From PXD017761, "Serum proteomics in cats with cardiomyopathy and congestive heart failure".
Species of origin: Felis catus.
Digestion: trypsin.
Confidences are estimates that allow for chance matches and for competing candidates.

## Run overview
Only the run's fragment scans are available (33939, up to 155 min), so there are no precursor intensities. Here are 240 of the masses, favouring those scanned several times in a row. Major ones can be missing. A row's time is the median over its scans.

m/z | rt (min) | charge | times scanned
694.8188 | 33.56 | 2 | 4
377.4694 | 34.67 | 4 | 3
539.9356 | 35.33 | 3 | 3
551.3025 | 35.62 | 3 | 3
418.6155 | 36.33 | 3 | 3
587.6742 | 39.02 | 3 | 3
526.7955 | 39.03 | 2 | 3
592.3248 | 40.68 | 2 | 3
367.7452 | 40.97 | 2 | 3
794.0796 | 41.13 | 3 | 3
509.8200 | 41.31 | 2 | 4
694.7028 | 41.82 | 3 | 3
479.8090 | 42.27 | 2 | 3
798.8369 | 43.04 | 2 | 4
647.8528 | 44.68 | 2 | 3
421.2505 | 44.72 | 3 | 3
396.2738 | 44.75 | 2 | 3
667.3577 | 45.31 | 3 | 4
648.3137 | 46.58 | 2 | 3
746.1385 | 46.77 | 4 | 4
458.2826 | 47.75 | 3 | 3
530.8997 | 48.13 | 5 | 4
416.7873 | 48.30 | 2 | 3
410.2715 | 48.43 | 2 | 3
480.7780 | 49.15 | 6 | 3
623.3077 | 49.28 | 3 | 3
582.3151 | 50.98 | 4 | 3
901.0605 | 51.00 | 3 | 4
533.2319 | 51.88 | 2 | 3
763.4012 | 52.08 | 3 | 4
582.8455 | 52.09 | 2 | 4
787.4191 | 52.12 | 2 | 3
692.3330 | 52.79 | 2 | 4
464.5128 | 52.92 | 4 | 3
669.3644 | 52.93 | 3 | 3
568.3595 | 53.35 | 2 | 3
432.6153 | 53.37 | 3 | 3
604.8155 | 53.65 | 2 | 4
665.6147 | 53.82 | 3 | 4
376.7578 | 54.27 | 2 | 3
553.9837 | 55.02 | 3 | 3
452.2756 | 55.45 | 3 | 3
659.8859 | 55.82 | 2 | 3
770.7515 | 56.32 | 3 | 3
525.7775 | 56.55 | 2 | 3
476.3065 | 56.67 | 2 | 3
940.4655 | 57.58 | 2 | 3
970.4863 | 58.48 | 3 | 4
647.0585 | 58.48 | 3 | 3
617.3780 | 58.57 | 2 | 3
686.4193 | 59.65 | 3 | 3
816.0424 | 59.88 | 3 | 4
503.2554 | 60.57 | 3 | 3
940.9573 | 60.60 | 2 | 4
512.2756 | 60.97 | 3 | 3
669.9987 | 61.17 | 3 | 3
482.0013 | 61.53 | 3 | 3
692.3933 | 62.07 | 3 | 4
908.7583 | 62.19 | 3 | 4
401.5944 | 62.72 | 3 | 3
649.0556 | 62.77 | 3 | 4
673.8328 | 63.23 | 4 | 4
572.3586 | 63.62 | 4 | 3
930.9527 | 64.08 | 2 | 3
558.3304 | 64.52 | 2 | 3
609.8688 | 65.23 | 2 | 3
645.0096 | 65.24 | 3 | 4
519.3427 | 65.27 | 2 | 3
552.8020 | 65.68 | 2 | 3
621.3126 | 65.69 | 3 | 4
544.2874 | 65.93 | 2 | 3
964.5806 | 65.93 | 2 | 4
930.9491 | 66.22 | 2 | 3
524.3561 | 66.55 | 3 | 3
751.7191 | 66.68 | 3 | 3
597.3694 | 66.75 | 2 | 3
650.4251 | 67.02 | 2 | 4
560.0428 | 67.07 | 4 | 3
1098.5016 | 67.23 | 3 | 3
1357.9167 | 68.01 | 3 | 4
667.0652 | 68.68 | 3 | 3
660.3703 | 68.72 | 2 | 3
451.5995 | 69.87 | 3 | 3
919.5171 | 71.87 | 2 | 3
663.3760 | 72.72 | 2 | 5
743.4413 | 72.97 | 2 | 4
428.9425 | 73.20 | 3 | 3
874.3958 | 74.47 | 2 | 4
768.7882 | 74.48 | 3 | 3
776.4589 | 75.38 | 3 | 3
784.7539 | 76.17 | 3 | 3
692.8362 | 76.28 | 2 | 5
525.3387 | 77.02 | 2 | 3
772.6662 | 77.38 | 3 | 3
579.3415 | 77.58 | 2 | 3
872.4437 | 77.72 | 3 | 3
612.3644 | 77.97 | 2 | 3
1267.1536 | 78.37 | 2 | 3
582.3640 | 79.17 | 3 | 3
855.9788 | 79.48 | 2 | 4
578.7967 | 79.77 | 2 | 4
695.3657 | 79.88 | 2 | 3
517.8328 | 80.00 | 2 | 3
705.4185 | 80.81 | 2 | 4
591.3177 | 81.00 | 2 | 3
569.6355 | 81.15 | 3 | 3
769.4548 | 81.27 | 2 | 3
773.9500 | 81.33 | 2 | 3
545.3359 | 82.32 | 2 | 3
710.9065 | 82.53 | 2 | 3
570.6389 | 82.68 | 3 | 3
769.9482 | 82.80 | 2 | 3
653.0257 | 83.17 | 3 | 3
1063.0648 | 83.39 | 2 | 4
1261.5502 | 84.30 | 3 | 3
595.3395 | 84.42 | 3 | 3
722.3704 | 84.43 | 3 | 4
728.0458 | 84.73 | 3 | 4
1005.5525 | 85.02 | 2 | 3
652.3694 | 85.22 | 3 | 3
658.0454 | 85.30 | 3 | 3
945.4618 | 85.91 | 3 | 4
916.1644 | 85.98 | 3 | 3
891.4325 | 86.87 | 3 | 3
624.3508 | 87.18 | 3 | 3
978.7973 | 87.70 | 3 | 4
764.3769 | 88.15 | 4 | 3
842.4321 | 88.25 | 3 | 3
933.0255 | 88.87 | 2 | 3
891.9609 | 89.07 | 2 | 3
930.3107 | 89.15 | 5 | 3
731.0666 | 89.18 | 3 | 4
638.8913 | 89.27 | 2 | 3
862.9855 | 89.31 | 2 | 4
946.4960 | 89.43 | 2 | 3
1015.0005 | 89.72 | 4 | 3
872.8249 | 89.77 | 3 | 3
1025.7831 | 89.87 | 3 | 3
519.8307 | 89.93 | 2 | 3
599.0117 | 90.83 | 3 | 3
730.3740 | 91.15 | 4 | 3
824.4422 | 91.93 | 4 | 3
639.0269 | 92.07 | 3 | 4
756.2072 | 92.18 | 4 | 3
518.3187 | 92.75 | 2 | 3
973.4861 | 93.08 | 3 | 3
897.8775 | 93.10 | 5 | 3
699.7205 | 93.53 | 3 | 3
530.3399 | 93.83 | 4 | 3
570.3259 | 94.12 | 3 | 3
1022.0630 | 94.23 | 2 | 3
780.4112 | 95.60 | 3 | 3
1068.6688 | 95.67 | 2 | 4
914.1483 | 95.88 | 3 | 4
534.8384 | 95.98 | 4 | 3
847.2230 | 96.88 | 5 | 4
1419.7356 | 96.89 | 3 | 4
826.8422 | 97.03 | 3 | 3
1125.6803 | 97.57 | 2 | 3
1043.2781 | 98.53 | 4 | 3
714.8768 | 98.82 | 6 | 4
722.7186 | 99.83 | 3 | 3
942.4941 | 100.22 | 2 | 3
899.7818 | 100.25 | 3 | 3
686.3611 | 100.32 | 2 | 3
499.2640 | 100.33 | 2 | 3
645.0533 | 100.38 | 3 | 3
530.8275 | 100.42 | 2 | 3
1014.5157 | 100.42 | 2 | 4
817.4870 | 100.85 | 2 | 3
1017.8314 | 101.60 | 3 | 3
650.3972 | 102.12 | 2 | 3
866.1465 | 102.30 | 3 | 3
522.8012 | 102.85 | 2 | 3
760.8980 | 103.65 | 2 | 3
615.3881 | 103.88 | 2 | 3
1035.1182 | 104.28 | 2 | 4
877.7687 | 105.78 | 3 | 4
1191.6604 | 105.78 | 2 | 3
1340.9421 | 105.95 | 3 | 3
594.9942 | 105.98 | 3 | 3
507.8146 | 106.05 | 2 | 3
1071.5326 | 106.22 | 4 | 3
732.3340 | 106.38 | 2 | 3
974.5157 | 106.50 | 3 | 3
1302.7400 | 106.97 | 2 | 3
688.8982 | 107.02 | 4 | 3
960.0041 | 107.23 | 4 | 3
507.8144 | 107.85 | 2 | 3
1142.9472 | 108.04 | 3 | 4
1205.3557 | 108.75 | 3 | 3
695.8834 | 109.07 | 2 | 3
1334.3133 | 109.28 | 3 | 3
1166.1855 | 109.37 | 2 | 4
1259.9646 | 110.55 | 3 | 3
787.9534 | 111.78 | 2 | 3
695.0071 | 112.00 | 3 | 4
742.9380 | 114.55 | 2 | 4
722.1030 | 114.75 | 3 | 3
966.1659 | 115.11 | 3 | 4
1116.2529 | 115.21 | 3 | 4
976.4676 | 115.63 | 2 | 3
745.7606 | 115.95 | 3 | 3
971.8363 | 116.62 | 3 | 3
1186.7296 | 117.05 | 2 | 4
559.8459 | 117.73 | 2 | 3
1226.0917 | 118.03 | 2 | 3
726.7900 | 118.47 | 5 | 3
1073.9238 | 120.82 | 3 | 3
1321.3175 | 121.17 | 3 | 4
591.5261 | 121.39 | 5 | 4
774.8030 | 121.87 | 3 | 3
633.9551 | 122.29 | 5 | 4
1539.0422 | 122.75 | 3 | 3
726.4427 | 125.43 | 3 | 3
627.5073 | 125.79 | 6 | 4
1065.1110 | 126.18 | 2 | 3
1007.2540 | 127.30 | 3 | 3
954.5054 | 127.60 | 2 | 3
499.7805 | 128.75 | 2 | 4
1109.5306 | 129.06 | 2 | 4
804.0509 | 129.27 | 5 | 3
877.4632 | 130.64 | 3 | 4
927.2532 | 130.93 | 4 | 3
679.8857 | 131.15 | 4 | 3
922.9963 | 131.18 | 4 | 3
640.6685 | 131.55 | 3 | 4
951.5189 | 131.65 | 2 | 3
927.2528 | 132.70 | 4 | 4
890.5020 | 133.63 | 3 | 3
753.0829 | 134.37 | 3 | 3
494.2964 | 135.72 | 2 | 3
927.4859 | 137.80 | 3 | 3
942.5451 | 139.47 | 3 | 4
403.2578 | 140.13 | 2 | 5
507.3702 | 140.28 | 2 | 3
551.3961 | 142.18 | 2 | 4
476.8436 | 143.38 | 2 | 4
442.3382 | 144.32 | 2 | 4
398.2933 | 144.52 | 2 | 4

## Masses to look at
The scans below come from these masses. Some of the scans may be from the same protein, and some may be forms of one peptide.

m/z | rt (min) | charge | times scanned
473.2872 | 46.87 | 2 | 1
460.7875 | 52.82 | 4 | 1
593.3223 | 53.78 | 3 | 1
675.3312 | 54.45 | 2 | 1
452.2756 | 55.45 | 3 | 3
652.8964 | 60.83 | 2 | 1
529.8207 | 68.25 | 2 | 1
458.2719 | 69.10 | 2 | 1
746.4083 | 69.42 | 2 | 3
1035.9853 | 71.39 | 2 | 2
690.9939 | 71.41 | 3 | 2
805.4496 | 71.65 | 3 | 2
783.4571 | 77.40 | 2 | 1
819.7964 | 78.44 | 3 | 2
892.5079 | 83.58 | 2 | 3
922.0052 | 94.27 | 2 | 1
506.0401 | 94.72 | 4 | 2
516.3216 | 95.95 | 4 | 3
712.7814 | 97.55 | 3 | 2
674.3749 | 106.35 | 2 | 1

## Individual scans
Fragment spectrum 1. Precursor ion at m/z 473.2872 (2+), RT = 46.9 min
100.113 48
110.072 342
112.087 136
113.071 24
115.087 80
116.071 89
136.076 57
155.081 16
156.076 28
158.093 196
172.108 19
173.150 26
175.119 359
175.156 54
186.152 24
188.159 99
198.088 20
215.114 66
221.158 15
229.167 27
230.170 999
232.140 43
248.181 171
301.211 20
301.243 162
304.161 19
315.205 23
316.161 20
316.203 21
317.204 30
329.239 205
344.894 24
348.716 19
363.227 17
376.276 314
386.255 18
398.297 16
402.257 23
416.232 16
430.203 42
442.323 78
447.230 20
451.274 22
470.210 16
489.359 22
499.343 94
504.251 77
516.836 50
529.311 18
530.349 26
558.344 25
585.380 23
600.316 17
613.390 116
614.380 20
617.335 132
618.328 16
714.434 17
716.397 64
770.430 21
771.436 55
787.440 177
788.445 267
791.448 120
Matches:
1. (tmt)-VIGNTGR (99%)
Source protein: Vitellogenin domain-containing protein (APOB, A0ABI7X5H2)
Assigned peaks:
mz,ion
230.170,cleaved tag
175.119,y1
329.239,b1
158.093,y1-17
301.243,a1
112.087,Imm-R-17
617.335,y6
613.390,b4
499.343,b3
442.323,b2
504.251,y5
215.114,y2-17
232.140,y2
430.203,y4-17
316.161,y3-17
447.230,y4
600.316,y6-17
714.434,b5

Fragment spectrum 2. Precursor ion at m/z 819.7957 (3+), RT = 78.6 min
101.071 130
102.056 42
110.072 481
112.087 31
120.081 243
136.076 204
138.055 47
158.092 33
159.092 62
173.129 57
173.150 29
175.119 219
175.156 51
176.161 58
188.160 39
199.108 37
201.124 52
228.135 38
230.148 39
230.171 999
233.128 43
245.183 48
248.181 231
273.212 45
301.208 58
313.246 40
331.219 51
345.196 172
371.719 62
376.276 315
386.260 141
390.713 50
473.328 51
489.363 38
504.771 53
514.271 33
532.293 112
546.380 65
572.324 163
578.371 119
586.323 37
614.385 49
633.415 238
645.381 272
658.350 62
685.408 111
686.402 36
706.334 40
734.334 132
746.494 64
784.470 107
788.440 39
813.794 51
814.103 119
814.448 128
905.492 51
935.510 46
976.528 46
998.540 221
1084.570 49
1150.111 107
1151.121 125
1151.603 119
Matches:
1. (tmt)-ASGSLPYAQNLQDHLSGLK(tmt) (90%)
Source protein: Vitellogenin domain-containing protein (APOB, A0ABI7X5H2)
Assigned peaks:
mz,ion
230.171,cleaved tag
110.072,Imm-H
376.276,y1
645.381,b5
633.415,y4
998.540,y16-17^2+
136.076,Imm-Y
101.071,Imm-Q
814.103,precursor-17^3+
532.293,b4
546.380,y3
746.494,y5
301.208,b1
905.492,b7
813.794,precursor-18^3+
245.183,y2^2+
976.528,b8
273.212,a1
489.363,y2

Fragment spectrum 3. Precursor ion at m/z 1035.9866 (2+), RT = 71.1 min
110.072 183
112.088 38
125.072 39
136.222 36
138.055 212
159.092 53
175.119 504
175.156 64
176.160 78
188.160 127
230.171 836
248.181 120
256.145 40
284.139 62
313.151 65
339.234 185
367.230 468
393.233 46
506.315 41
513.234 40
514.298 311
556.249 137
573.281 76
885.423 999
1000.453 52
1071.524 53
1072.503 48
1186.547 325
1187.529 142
Matches:
1. (tmt)-HFWQQDDPQSPWDR (90%)
Source protein: Apolipoprotein A-I (APOA1, A0ABI7YH13)
Assigned peaks:
mz,ion
885.423,y7
230.171,cleaved tag
175.119,y1
367.230,b1
1186.547,b7
514.298,b2
339.234,a1
110.072,Imm-H
556.249,y4-17
573.281,y4
313.151,PQS internal
284.139,PW internal
1071.524,b6
159.092,Imm-W
1000.453,y8
256.145,PW-28 internal
112.088,Imm-R-17

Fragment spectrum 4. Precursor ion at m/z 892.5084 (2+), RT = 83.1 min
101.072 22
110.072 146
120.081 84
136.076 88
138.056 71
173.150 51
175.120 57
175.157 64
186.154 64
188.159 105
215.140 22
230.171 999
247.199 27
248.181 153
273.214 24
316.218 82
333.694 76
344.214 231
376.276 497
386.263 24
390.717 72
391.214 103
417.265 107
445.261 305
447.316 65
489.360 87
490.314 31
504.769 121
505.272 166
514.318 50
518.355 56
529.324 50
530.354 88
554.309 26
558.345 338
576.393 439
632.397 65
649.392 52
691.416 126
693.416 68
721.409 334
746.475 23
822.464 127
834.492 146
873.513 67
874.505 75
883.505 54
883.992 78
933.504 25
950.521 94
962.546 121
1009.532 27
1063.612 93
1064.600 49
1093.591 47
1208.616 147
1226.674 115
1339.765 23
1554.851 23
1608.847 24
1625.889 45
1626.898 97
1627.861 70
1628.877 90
Matches:
1. (tmt)-NTLYLQMDSLK(tmt) (99%)
Source protein: IgH variable region (A0A291NGY3)
Assigned peaks:
mz,ion
230.171,cleaved tag
376.276,y1
576.393,y3
558.345,b3
721.409,b4
445.261,b2
344.214,b1
1208.616,b8
834.492,b5
822.464,y5
691.416,y4
962.546,b6
1226.674,y8
417.265,a2
950.521,y6
1063.612,y7
136.076,Imm-Y
530.354,a3
489.360,y2
316.218,a1
883.992,precursor-17^2+
693.416,a4
883.505,precursor-18^2+
1093.591,b7
215.140,TL internal
101.072,Imm-Q

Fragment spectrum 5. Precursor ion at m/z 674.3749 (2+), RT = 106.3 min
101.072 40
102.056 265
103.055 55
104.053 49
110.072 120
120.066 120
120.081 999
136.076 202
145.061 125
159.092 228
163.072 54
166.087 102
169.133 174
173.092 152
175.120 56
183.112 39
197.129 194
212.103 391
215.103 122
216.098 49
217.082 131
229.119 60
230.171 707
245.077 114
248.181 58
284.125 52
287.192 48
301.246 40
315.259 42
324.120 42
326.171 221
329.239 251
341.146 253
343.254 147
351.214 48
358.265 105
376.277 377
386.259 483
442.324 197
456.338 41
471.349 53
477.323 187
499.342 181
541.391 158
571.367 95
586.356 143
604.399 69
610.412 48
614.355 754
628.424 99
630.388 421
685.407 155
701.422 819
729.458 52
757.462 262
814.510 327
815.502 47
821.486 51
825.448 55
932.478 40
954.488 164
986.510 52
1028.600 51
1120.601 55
Matches:
1. (tmt)-VGLMAIVDEAT (99%)
Source protein: Apolipoprotein A-I (APOA1, A0ABI7YH13)
Assigned peaks:
mz,ion
701.422,b5
230.171,cleaved tag
386.259,b2
630.388,b4
814.510,b6
102.056,y1-18
329.239,b1
499.342,b3
173.092,y2-18
120.066,y1
358.265,a2
471.349,a3
1028.600,b8
104.053,Imm-M
301.246,a1

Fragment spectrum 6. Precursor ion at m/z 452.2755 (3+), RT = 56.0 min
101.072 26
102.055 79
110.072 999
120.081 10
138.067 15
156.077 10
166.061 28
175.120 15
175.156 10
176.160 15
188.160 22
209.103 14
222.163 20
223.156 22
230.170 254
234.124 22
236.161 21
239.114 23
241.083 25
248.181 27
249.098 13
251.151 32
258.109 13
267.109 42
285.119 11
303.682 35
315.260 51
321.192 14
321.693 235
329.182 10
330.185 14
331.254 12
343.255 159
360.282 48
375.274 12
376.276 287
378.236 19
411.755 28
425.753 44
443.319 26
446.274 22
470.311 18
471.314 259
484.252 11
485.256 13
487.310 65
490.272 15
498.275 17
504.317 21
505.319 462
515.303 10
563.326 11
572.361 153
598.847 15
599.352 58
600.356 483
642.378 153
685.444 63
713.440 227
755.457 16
Matches:
1. (tmt)-LQELHEK(tmt) (99%)
Source protein: Apolipoprotein A-I (APOA1, A0ABI7YH13)
Assigned peaks:
mz,ion
110.072,Imm-H
600.356,b3
505.319,y2
376.276,y1
471.314,b2
230.170,cleaved tag
321.693,y3^2+
713.440,b4
343.255,b1
572.361,a3
642.378,y3
102.055,Imm-E
487.310,y2-18
685.444,a4
315.260,a1
425.753,b5^2+
267.109,HE internal
251.151,LH internal
101.072,Imm-Q
443.319,a2
239.114,HE-28 internal
223.156,LH-28 internal
446.274,precursor-18^3+
378.236,y4^2+
498.275,y6-17^2+
755.457,y4
490.272,b6^2+
258.109,QE internal
249.098,HE-18 internal

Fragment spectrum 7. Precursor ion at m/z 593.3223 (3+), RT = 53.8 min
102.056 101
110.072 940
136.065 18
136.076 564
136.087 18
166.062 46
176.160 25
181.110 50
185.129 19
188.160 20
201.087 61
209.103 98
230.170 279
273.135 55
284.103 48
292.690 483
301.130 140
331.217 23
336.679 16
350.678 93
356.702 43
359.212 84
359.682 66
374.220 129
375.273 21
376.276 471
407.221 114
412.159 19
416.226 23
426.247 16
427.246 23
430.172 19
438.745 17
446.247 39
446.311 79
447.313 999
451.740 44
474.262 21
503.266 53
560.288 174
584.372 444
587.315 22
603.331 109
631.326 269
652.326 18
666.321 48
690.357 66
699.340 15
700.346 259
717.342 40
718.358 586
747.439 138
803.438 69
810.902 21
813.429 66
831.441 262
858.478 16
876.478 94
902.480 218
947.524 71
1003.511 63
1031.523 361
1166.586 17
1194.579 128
Matches:
1. (tmt)-ESGGASLAEYHAK(tmt) (99%)
Source protein: Apolipoprotein A-I (APOA1, A0ABI7YH13)
Assigned peaks:
mz,ion
447.313,y2
110.072,Imm-H
718.358,b6
136.076,Imm-Y
292.690,y3^2+
376.276,y1
584.372,y3
1031.523,b9
230.170,cleaved tag
631.326,b5
831.441,b7
700.346,b6-18
902.480,b8
560.288,b4
301.130,YH internal
747.439,y4
374.220,y4^2+
1194.579,b10
603.331,a5
102.056,Imm-E
209.103,HA internal
876.478,y5
359.212,b1
947.524,y6
813.429,b7-18
201.087,AE internal
273.135,YH-28 internal
503.266,b3
181.110,HA-28 internal
666.321,b11^2+
446.247,b2
331.217,a1
587.315,precursor-18^3+
474.262,y6^2+
412.159,EYH-18 internal
185.129,LA internal
430.172,EYH internal
1166.586,a10
438.745,y5^2+

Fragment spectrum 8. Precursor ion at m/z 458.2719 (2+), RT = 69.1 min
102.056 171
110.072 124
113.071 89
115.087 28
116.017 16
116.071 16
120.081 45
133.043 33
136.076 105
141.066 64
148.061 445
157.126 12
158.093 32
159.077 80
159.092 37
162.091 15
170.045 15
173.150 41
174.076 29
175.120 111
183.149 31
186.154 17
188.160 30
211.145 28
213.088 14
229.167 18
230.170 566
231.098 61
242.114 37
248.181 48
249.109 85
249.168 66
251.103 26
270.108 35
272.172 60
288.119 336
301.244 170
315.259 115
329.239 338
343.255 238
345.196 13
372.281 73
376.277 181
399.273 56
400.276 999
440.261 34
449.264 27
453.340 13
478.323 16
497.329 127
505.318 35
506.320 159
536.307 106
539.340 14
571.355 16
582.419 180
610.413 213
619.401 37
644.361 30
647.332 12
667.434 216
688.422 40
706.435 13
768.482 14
Matches:
1. (tmt)-VAPLGTE (98%)
Source protein: Apolipoprotein A-I (APOA1, A0ABI7YH13)
Assigned peaks:
mz,ion
400.276,b2
230.170,cleaved tag
148.061,y1
329.239,b1
288.119,y3-18
667.434,b5
610.413,b4
582.419,a4
102.056,Imm-E
301.244,a1
497.329,b3
249.109,y2
159.077,GT internal
372.281,a2
141.066,GT-18 internal
231.098,y2-18
183.149,PL-28 internal
211.145,PL internal
449.264,precursor-18^2+
768.482,b6

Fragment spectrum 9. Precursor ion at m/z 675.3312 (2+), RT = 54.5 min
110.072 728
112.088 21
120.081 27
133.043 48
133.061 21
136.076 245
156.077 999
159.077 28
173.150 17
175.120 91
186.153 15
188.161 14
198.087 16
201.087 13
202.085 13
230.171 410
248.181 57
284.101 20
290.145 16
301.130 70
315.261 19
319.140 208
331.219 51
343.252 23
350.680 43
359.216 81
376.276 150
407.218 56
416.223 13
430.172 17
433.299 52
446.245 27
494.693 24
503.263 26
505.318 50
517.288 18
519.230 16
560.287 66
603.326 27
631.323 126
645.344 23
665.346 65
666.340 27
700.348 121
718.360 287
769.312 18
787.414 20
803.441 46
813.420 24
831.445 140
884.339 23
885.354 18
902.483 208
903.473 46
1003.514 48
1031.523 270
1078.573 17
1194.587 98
Against scan 7, the neutral mass is about 428.30 Da lighter. Shared peaks include scan 7's b3, b4, b5, b6, b7, b8, b9 and b10. Moved by the same mass: scan 7's y3 to 156.077 (y1 here), y4 to 319.140 (y2 here), y6 to 519.230 (y4 here).
Matches:
1. (tmt)-ESGGASLAEYH (99%)
Source protein: Apolipoprotein A-I (APOA1, A0ABI7YH13)
Assigned peaks:
mz,ion
156.077,y1
110.072,Imm-H
230.171,cleaved tag
718.360,b6
1031.523,b9
136.076,Imm-Y
319.140,y2
902.483,b8
831.445,b7
631.323,b5
700.348,b6-18
1194.587,b10
359.216,b1
301.130,y2-18
560.287,b4
331.219,a1
159.077,AS internal
446.245,b2
503.263,b3
813.420,b7-18
430.172,y3-18
519.230,y4
201.087,AE internal
202.085,SGG internal

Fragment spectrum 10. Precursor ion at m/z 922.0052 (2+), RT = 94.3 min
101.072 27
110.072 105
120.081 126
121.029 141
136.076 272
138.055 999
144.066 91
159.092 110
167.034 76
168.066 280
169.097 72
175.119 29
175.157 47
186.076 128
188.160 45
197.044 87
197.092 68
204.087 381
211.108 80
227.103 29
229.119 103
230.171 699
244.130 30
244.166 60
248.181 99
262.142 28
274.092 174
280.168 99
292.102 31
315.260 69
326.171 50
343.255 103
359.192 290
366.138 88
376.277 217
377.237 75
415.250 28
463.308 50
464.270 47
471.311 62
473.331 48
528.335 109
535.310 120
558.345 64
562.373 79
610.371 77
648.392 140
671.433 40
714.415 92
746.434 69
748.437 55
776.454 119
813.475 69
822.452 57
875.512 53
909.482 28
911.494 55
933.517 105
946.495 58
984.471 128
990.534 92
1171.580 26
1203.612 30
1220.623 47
Matches:
1. (tmt)-IGGNGGSTGYADSVK(tmt) with an M+2 precursor (40%)
Source protein: IgH variable region (A0A291NGY3), if the peptide is right
Assigned peaks:
mz,ion
230.171,cleaved tag
136.076,Imm-Y
376.277,y1
343.255,b1
562.373,y3
315.260,a1
911.494,y6
748.437,y5

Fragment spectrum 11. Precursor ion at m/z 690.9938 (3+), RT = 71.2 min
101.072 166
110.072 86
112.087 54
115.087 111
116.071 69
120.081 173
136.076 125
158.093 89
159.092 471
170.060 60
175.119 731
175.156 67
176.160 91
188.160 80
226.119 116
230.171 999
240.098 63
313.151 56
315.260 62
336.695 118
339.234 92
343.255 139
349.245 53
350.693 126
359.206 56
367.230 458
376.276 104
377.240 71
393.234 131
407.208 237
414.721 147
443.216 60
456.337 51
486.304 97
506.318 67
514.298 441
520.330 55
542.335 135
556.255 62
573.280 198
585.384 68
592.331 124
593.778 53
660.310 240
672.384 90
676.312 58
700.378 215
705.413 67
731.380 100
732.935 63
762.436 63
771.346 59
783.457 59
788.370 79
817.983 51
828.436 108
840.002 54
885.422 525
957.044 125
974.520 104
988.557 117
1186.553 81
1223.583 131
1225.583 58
Same neutral mass as scan 3, in a different charge state and at about the same time. Recurring here: that scan's b1, b2, b7, y1, y4 and y7.
Matches:
1. (tmt)-HFWQQDDPQSPWDR (99%)
Source protein: Apolipoprotein A-I (APOA1, A0ABI7YH13)
Assigned peaks:
mz,ion
230.171,cleaved tag
175.119,y1
885.422,y7
159.092,Imm-W
367.230,b1
514.298,b2
660.310,y5
700.378,b3
573.280,y4
120.081,Imm-F
101.072,Imm-Q
414.721,b4^2+
350.693,b3^2+
226.119,PQ internal
828.436,b4
486.304,a2
339.234,a1
672.384,a3
158.093,y1-17
110.072,Imm-H
1186.553,b7
788.370,y6
556.255,y4-17
443.216,y7^2+
771.346,y6-17
313.151,PQS internal
112.087,Imm-R-17
593.778,b7^2+
Probably mixed in: (tmt)-FTNIGPDTMR, 2+, precursor 690.86. Ions: y3 407.208, b3 592.331, y6 676.312, b4 705.413, b5 762.436, b7 974.520

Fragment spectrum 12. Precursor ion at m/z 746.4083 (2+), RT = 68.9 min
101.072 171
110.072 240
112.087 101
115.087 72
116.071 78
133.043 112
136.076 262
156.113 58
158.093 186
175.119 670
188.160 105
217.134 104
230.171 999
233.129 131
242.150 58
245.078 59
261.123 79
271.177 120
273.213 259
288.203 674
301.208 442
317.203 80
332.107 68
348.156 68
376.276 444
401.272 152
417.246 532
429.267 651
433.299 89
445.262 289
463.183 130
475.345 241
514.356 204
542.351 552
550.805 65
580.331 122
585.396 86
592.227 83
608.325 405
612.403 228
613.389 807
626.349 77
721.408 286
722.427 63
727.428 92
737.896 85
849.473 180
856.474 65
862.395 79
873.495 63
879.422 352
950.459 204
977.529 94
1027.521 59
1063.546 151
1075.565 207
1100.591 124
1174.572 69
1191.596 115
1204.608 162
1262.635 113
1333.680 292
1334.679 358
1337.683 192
Matches:
1. (tmt)-AQLAPYSDELR (99%)
Source protein: Apolipoprotein A-I (APOA1, A0ABI7YH13)
Assigned peaks:
mz,ion
230.171,cleaved tag
613.389,b4
288.203,y2
175.119,y1
429.267,b2
542.351,b3
417.246,y3
301.208,b1
879.422,y7
136.076,Imm-Y
273.213,a1
1075.565,b8
950.459,y8
514.356,a3
158.093,y1-17
101.072,Imm-Q
1204.608,b9
401.272,a2
1063.546,y9
233.129,PY-28 internal
463.183,PYSD internal
271.177,y2-17
1191.596,y10
112.087,Imm-R-17
585.396,a4
737.896,precursor-17^2+
592.227,PYSDE internal
862.395,y7-17
261.123,PY internal
1174.572,y10-17
348.156,PYS internal
332.107,SDE internal
856.474,b6-17
245.078,DE internal
242.150,QL internal

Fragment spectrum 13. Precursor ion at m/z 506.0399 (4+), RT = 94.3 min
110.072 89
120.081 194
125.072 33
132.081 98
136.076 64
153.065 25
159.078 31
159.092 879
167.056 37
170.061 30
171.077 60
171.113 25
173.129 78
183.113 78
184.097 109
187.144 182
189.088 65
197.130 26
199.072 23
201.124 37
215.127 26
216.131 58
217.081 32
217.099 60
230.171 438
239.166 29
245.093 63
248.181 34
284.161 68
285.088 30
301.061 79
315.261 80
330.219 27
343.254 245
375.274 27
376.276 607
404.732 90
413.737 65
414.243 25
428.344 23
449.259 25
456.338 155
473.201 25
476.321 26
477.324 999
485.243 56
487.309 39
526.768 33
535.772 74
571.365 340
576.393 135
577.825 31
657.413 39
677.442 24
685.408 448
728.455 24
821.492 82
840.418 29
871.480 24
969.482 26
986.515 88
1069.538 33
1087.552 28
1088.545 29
Matches:
1. (tmt)-LLDNWDTLGSTVTK(tmt) (99%)
Source protein: Apolipoprotein A-I (APOA1, A0ABI7YH13)
Assigned peaks:
mz,ion
477.324,y2
159.092,Imm-W
376.276,y1
685.408,b4
230.171,cleaved tag
571.365,b3
343.254,b1
456.338,b2
576.393,y3
986.515,b6
821.492,y6
315.261,a1
173.129,TV-28 internal
183.113,TV-18 internal
189.088,ST internal
171.077,ST-18 internal
657.413,a4
201.124,TV internal
217.081,DT internal
239.166,y2^2+
1087.552,b7
330.219,y4-18^2+
969.482,b6-17
171.113,LG internal
871.480,b5
677.442,y4
199.072,DT-18 internal
428.344,a2

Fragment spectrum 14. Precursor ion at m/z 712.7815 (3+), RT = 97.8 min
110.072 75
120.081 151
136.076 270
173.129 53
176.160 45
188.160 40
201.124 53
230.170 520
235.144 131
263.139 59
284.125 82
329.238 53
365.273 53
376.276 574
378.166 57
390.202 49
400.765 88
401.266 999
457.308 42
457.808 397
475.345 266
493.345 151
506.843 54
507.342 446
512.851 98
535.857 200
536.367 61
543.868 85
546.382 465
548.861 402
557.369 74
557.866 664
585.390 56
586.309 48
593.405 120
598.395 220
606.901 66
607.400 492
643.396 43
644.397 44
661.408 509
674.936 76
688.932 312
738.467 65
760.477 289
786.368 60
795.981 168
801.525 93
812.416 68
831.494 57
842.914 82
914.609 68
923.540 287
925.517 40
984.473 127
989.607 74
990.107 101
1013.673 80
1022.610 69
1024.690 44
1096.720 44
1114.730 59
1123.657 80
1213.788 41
Matches:
1. (tmt)-VK(tmt)DLVTVYVDAVK(tmt) (99%)
Source protein: Apolipoprotein A-I (APOA1, A0ABI7YH13)
Assigned peaks:
mz,ion
401.266,b3^2+
557.866,b6^2+
376.276,y1
230.170,cleaved tag
661.408,y4
607.400,b7^2+
546.382,y3
507.342,b5^2+
548.861,b6-18^2+
457.808,b4^2+
688.932,b8^2+
760.477,y5
923.540,y6
136.076,Imm-Y
475.345,y2
598.395,b7-18^2+
795.981,b10^2+
235.144,VY-28 internal
801.525,b3
1123.657,y8
1013.673,b5
1022.610,y7
914.609,b4
738.467,b9^2+
263.139,VY internal
1114.730,b6
378.166,YVD internal
831.494,b11^2+
201.124,VT internal
173.129,VT-28 internal
329.238,b1
1096.720,b6-18
643.396,y4-18
1213.788,b7

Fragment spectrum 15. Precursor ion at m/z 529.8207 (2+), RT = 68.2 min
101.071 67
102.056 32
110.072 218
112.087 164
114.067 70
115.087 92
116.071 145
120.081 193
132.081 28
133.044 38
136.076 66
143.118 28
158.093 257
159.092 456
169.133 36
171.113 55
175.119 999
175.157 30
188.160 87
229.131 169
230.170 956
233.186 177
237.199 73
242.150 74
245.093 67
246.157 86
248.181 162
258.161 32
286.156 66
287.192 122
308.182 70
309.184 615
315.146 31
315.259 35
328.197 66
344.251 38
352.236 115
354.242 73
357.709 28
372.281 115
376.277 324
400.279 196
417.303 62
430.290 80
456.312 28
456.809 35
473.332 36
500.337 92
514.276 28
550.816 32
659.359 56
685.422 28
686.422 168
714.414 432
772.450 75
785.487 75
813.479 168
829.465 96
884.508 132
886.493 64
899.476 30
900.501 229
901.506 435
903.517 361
Matches:
1. (tmt)-GLQWVAR (50%)
Source protein: IgH variable region (A0A291NGY3), if the peptide is right
Assigned peaks:
mz,ion
175.119,y1
230.170,cleaved tag
159.092,Imm-W
714.414,b4
158.093,y1-17
400.279,b2
229.131,y2-17
686.422,a4
813.479,b5
112.087,Imm-R-17
884.508,b6
287.192,b1
372.281,a2
500.337,a3
246.157,y2
772.450,y6
785.487,a5
101.071,Imm-Q
328.197,y3-17
659.359,y5
514.276,y4-17

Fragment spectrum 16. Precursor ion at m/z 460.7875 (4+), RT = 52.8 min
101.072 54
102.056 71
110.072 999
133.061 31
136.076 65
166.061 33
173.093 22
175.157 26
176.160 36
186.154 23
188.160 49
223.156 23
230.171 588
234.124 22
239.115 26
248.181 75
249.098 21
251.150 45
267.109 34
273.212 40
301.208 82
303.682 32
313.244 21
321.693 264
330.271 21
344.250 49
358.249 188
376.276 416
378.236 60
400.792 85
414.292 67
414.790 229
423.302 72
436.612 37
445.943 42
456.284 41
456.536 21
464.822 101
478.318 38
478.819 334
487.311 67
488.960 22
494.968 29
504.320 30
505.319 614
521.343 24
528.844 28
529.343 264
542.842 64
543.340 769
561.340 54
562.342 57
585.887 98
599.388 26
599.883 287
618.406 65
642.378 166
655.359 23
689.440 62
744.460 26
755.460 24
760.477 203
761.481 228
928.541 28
Against scan 6, the neutral mass is about 485.32 Da heavier. The peaks in common include scan 6's y1, y2, y3, y3^2+, y4 and y4^2+.
Matches:
1. (tmt)-QK(tmt)LQELHEK(tmt) (99%)
Source protein: Apolipoprotein A-I (APOA1, A0ABI7YH13)
Assigned peaks:
mz,ion
110.072,Imm-H
543.340,b5^2+
505.319,y2
230.171,cleaved tag
376.276,y1
478.819,b4^2+
599.883,b6^2+
321.693,y3^2+
414.790,b3^2+
358.249,b2^2+
642.378,y3
102.056,Imm-E
487.311,y2-18
378.236,y4^2+
101.072,Imm-Q
251.150,LH internal
445.943,b7^3+
456.284,precursor-18^4+
267.109,HE internal
239.115,HE-28 internal
755.460,y4
223.156,LH-28 internal
488.960,b8^3+
456.536,precursor-17^4+
249.098,HE-18 internal

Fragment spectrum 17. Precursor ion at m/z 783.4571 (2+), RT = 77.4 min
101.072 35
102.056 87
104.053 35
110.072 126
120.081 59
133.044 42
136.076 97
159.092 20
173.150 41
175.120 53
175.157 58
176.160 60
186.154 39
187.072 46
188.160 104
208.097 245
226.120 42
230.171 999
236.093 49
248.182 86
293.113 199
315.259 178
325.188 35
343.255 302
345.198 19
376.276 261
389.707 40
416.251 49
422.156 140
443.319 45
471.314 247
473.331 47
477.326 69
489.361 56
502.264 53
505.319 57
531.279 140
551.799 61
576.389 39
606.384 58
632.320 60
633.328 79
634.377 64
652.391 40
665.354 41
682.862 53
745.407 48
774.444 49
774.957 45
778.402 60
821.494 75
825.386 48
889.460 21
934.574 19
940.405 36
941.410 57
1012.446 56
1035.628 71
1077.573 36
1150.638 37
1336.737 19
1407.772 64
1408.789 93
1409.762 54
Against scan 13, this peptide measures about 455.23 Da lighter. Recurring here: scan 13's y1, y2, y3 and y6. Shifted by that mass: scan 13's b5 to 416.251 (b1 here), b6 to 531.279 (b2 here), b7 to 632.320 (b3 here).
Matches:
1. (tmt)-WDTLGSTVTK(tmt) (90%)
Source protein: Apolipoprotein A-I (APOA1, A0ABI7YH13)
Assigned peaks:
mz,ion
230.171,cleaved tag
376.276,y1
531.279,b2
821.494,y6
1035.628,y8
477.326,y2
632.320,b3
416.251,b1
774.444,precursor-18^2+
745.407,b4
576.389,y3
1150.638,y9
889.460,b6
159.092,Imm-W
934.574,y7

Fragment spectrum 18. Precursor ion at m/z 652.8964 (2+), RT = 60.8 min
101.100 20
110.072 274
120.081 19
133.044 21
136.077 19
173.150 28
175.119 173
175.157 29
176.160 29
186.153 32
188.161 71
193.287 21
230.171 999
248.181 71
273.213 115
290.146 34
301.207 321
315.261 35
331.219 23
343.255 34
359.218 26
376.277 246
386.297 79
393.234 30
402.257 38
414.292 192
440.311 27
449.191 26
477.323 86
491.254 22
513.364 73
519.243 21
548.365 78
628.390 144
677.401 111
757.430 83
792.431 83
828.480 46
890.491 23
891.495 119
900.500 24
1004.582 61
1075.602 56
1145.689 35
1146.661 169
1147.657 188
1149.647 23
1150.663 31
Matches:
1. (tmt)-AIVDEATK(tmt) (99%)
Source protein: Apolipoprotein A-I (APOA1, A0ABI7YH13)
Assigned peaks:
mz,ion
230.171,cleaved tag
301.207,b1
376.277,y1
414.292,b2
628.390,b4
891.495,y6
273.213,a1
677.401,y4
477.323,y2
757.430,b5
792.431,y5
386.297,a2
548.365,y3
513.364,b3
1004.582,y7

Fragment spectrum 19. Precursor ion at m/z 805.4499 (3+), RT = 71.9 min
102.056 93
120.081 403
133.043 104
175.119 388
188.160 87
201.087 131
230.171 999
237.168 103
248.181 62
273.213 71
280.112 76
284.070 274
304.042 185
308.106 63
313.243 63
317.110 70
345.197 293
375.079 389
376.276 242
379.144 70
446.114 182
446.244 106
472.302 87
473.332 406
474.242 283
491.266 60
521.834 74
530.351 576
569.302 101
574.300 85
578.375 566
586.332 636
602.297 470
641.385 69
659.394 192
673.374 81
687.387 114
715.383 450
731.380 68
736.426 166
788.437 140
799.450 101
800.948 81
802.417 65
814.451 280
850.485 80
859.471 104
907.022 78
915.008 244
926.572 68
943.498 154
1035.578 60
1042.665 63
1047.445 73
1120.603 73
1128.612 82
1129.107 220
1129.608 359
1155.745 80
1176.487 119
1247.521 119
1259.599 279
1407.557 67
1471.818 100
Matches:
1. (tmt)-DEQLVESGGDLVK(tmt)PGGSLR (99%)
Source protein: IgH variable region (A0A291NGY3)
Assigned peaks:
mz,ion
230.171,cleaved tag
586.332,y6
578.375,y9^2+
602.297,b3
715.383,b4
175.119,y1
345.197,b1
474.242,b2
814.451,b5
1259.599,b10
915.008,b13^2+
736.426,y13^2+
943.498,b6
687.387,a4
446.244,a2
799.450,precursor-18^3+
569.302,y6-17
102.056,Imm-E
472.302,y7^2+
574.300,a3
800.948,y14^2+
850.485,y15^2+
1155.745,y9
907.022,y16^2+
521.834,y8^2+
1120.603,b18^2+
317.110,SGGD internal
926.572,y7-17
1042.665,y8
1035.578,y18^2+

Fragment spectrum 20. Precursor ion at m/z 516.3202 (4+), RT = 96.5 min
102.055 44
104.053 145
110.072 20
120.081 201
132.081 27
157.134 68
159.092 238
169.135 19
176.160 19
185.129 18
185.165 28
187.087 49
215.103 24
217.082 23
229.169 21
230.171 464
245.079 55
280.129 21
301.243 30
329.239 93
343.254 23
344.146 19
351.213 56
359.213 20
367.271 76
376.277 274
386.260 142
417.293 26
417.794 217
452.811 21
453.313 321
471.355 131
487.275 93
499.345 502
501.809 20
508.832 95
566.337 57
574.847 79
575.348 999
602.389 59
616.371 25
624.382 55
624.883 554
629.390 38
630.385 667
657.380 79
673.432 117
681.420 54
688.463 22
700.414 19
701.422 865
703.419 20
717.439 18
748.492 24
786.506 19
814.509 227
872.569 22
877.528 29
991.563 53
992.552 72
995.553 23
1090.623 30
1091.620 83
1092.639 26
Compared with scan 5, the neutral mass is about 714.52 Da heavier. The peaks in common include that scan's b1, b2, b3, b4, b5 and b6.
Matches:
1. (tmt)-VGLMAIVDEATK(tmt)K(tmt) (99%)
Source protein: Apolipoprotein A-I (APOA1, A0ABI7YH13)
Assigned peaks:
mz,ion
575.348,y6^2+
701.422,b5
630.385,b4
624.883,y7^2+
499.345,b3
230.171,cleaved tag
453.313,y4^2+
376.277,y1
814.509,b6
417.794,y3^2+
104.053,Imm-M
386.260,b2
471.355,a3
673.432,a5
508.832,y5-18^2+
329.239,b1
367.271,y2^2+
157.134,AI-28 internal
602.389,a4
566.337,y6-18^2+
245.079,DE internal
681.420,y8^2+
102.055,Imm-E
301.243,a1
616.371,y7-17^2+
215.103,VD internal
217.082,DE-28 internal
344.146,VDE internal
786.506,a6
185.129,AI internal

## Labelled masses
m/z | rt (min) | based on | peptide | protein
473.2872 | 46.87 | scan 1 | (tmt)-VIGNTGR | APOB
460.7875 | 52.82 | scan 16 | (tmt)-QK(tmt)LQELHEK(tmt) | APOA1
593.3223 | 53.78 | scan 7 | (tmt)-ESGGASLAEYHAK(tmt) | APOA1
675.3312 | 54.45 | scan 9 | (tmt)-ESGGASLAEYH | APOA1
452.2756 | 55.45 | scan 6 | (tmt)-LQELHEK(tmt) | APOA1
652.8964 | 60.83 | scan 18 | (tmt)-AIVDEATK(tmt) | APOA1
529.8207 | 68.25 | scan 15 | (tmt)-GLQWVAR (uncertain) | IgH variable region (A0A291NGY3), if the peptide is right
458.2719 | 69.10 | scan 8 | (tmt)-VAPLGTE | APOA1
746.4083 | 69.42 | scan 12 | (tmt)-AQLAPYSDELR | APOA1
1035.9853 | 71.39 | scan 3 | (tmt)-HFWQQDDPQSPWDR | APOA1
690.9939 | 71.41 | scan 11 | (tmt)-HFWQQDDPQSPWDR | APOA1
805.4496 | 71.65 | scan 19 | (tmt)-DEQLVESGGDLVK(tmt)PGGSLR | IgH variable region (A0A291NGY3)
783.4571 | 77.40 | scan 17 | (tmt)-WDTLGSTVTK(tmt) | APOA1
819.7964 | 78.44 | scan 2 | (tmt)-ASGSLPYAQNLQDHLSGLK(tmt) | APOB
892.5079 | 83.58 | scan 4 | (tmt)-NTLYLQMDSLK(tmt) | IgH variable region (A0A291NGY3)
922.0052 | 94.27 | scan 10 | (tmt)-IGGNGGSTGYADSVK(tmt) with an M+2 precursor (only a guess) | IgH variable region (A0A291NGY3), if the peptide is right
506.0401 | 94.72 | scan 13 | (tmt)-LLDNWDTLGSTVTK(tmt) | APOA1
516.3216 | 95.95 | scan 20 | (tmt)-VGLMAIVDEATK(tmt)K(tmt) | APOA1
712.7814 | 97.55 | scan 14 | (tmt)-VK(tmt)DLVTVYVDAVK(tmt) | APOA1
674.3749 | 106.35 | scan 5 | (tmt)-VGLMAIVDEAT | APOA1

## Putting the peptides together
- Scans 1 and 2: 2 peptides of Vitellogenin domain-containing protein (APOB, A0ABI7X5H2). These scans cover residues 486-492 and 1236-1254 of its 4441 residues.
- Scans 3, 5, 6, 7, 8, 9, 11, 12, 13, 14, 16, 17, 18 and 20: 13 peptides of Apolipoprotein A-I (APOA1, A0ABI7YH13). These scans cover residues 70-96, 119-132, 192-198, 205-213, 234-244, 256-268 and 300-312 of its 316 residues.
- Scans 4 and 19: 2 peptides of IgH variable region (A0A291NGY3). These scans cover residues 20-38 and 96-106 of its 167 residues. Scans 10 and 15 may belong here too.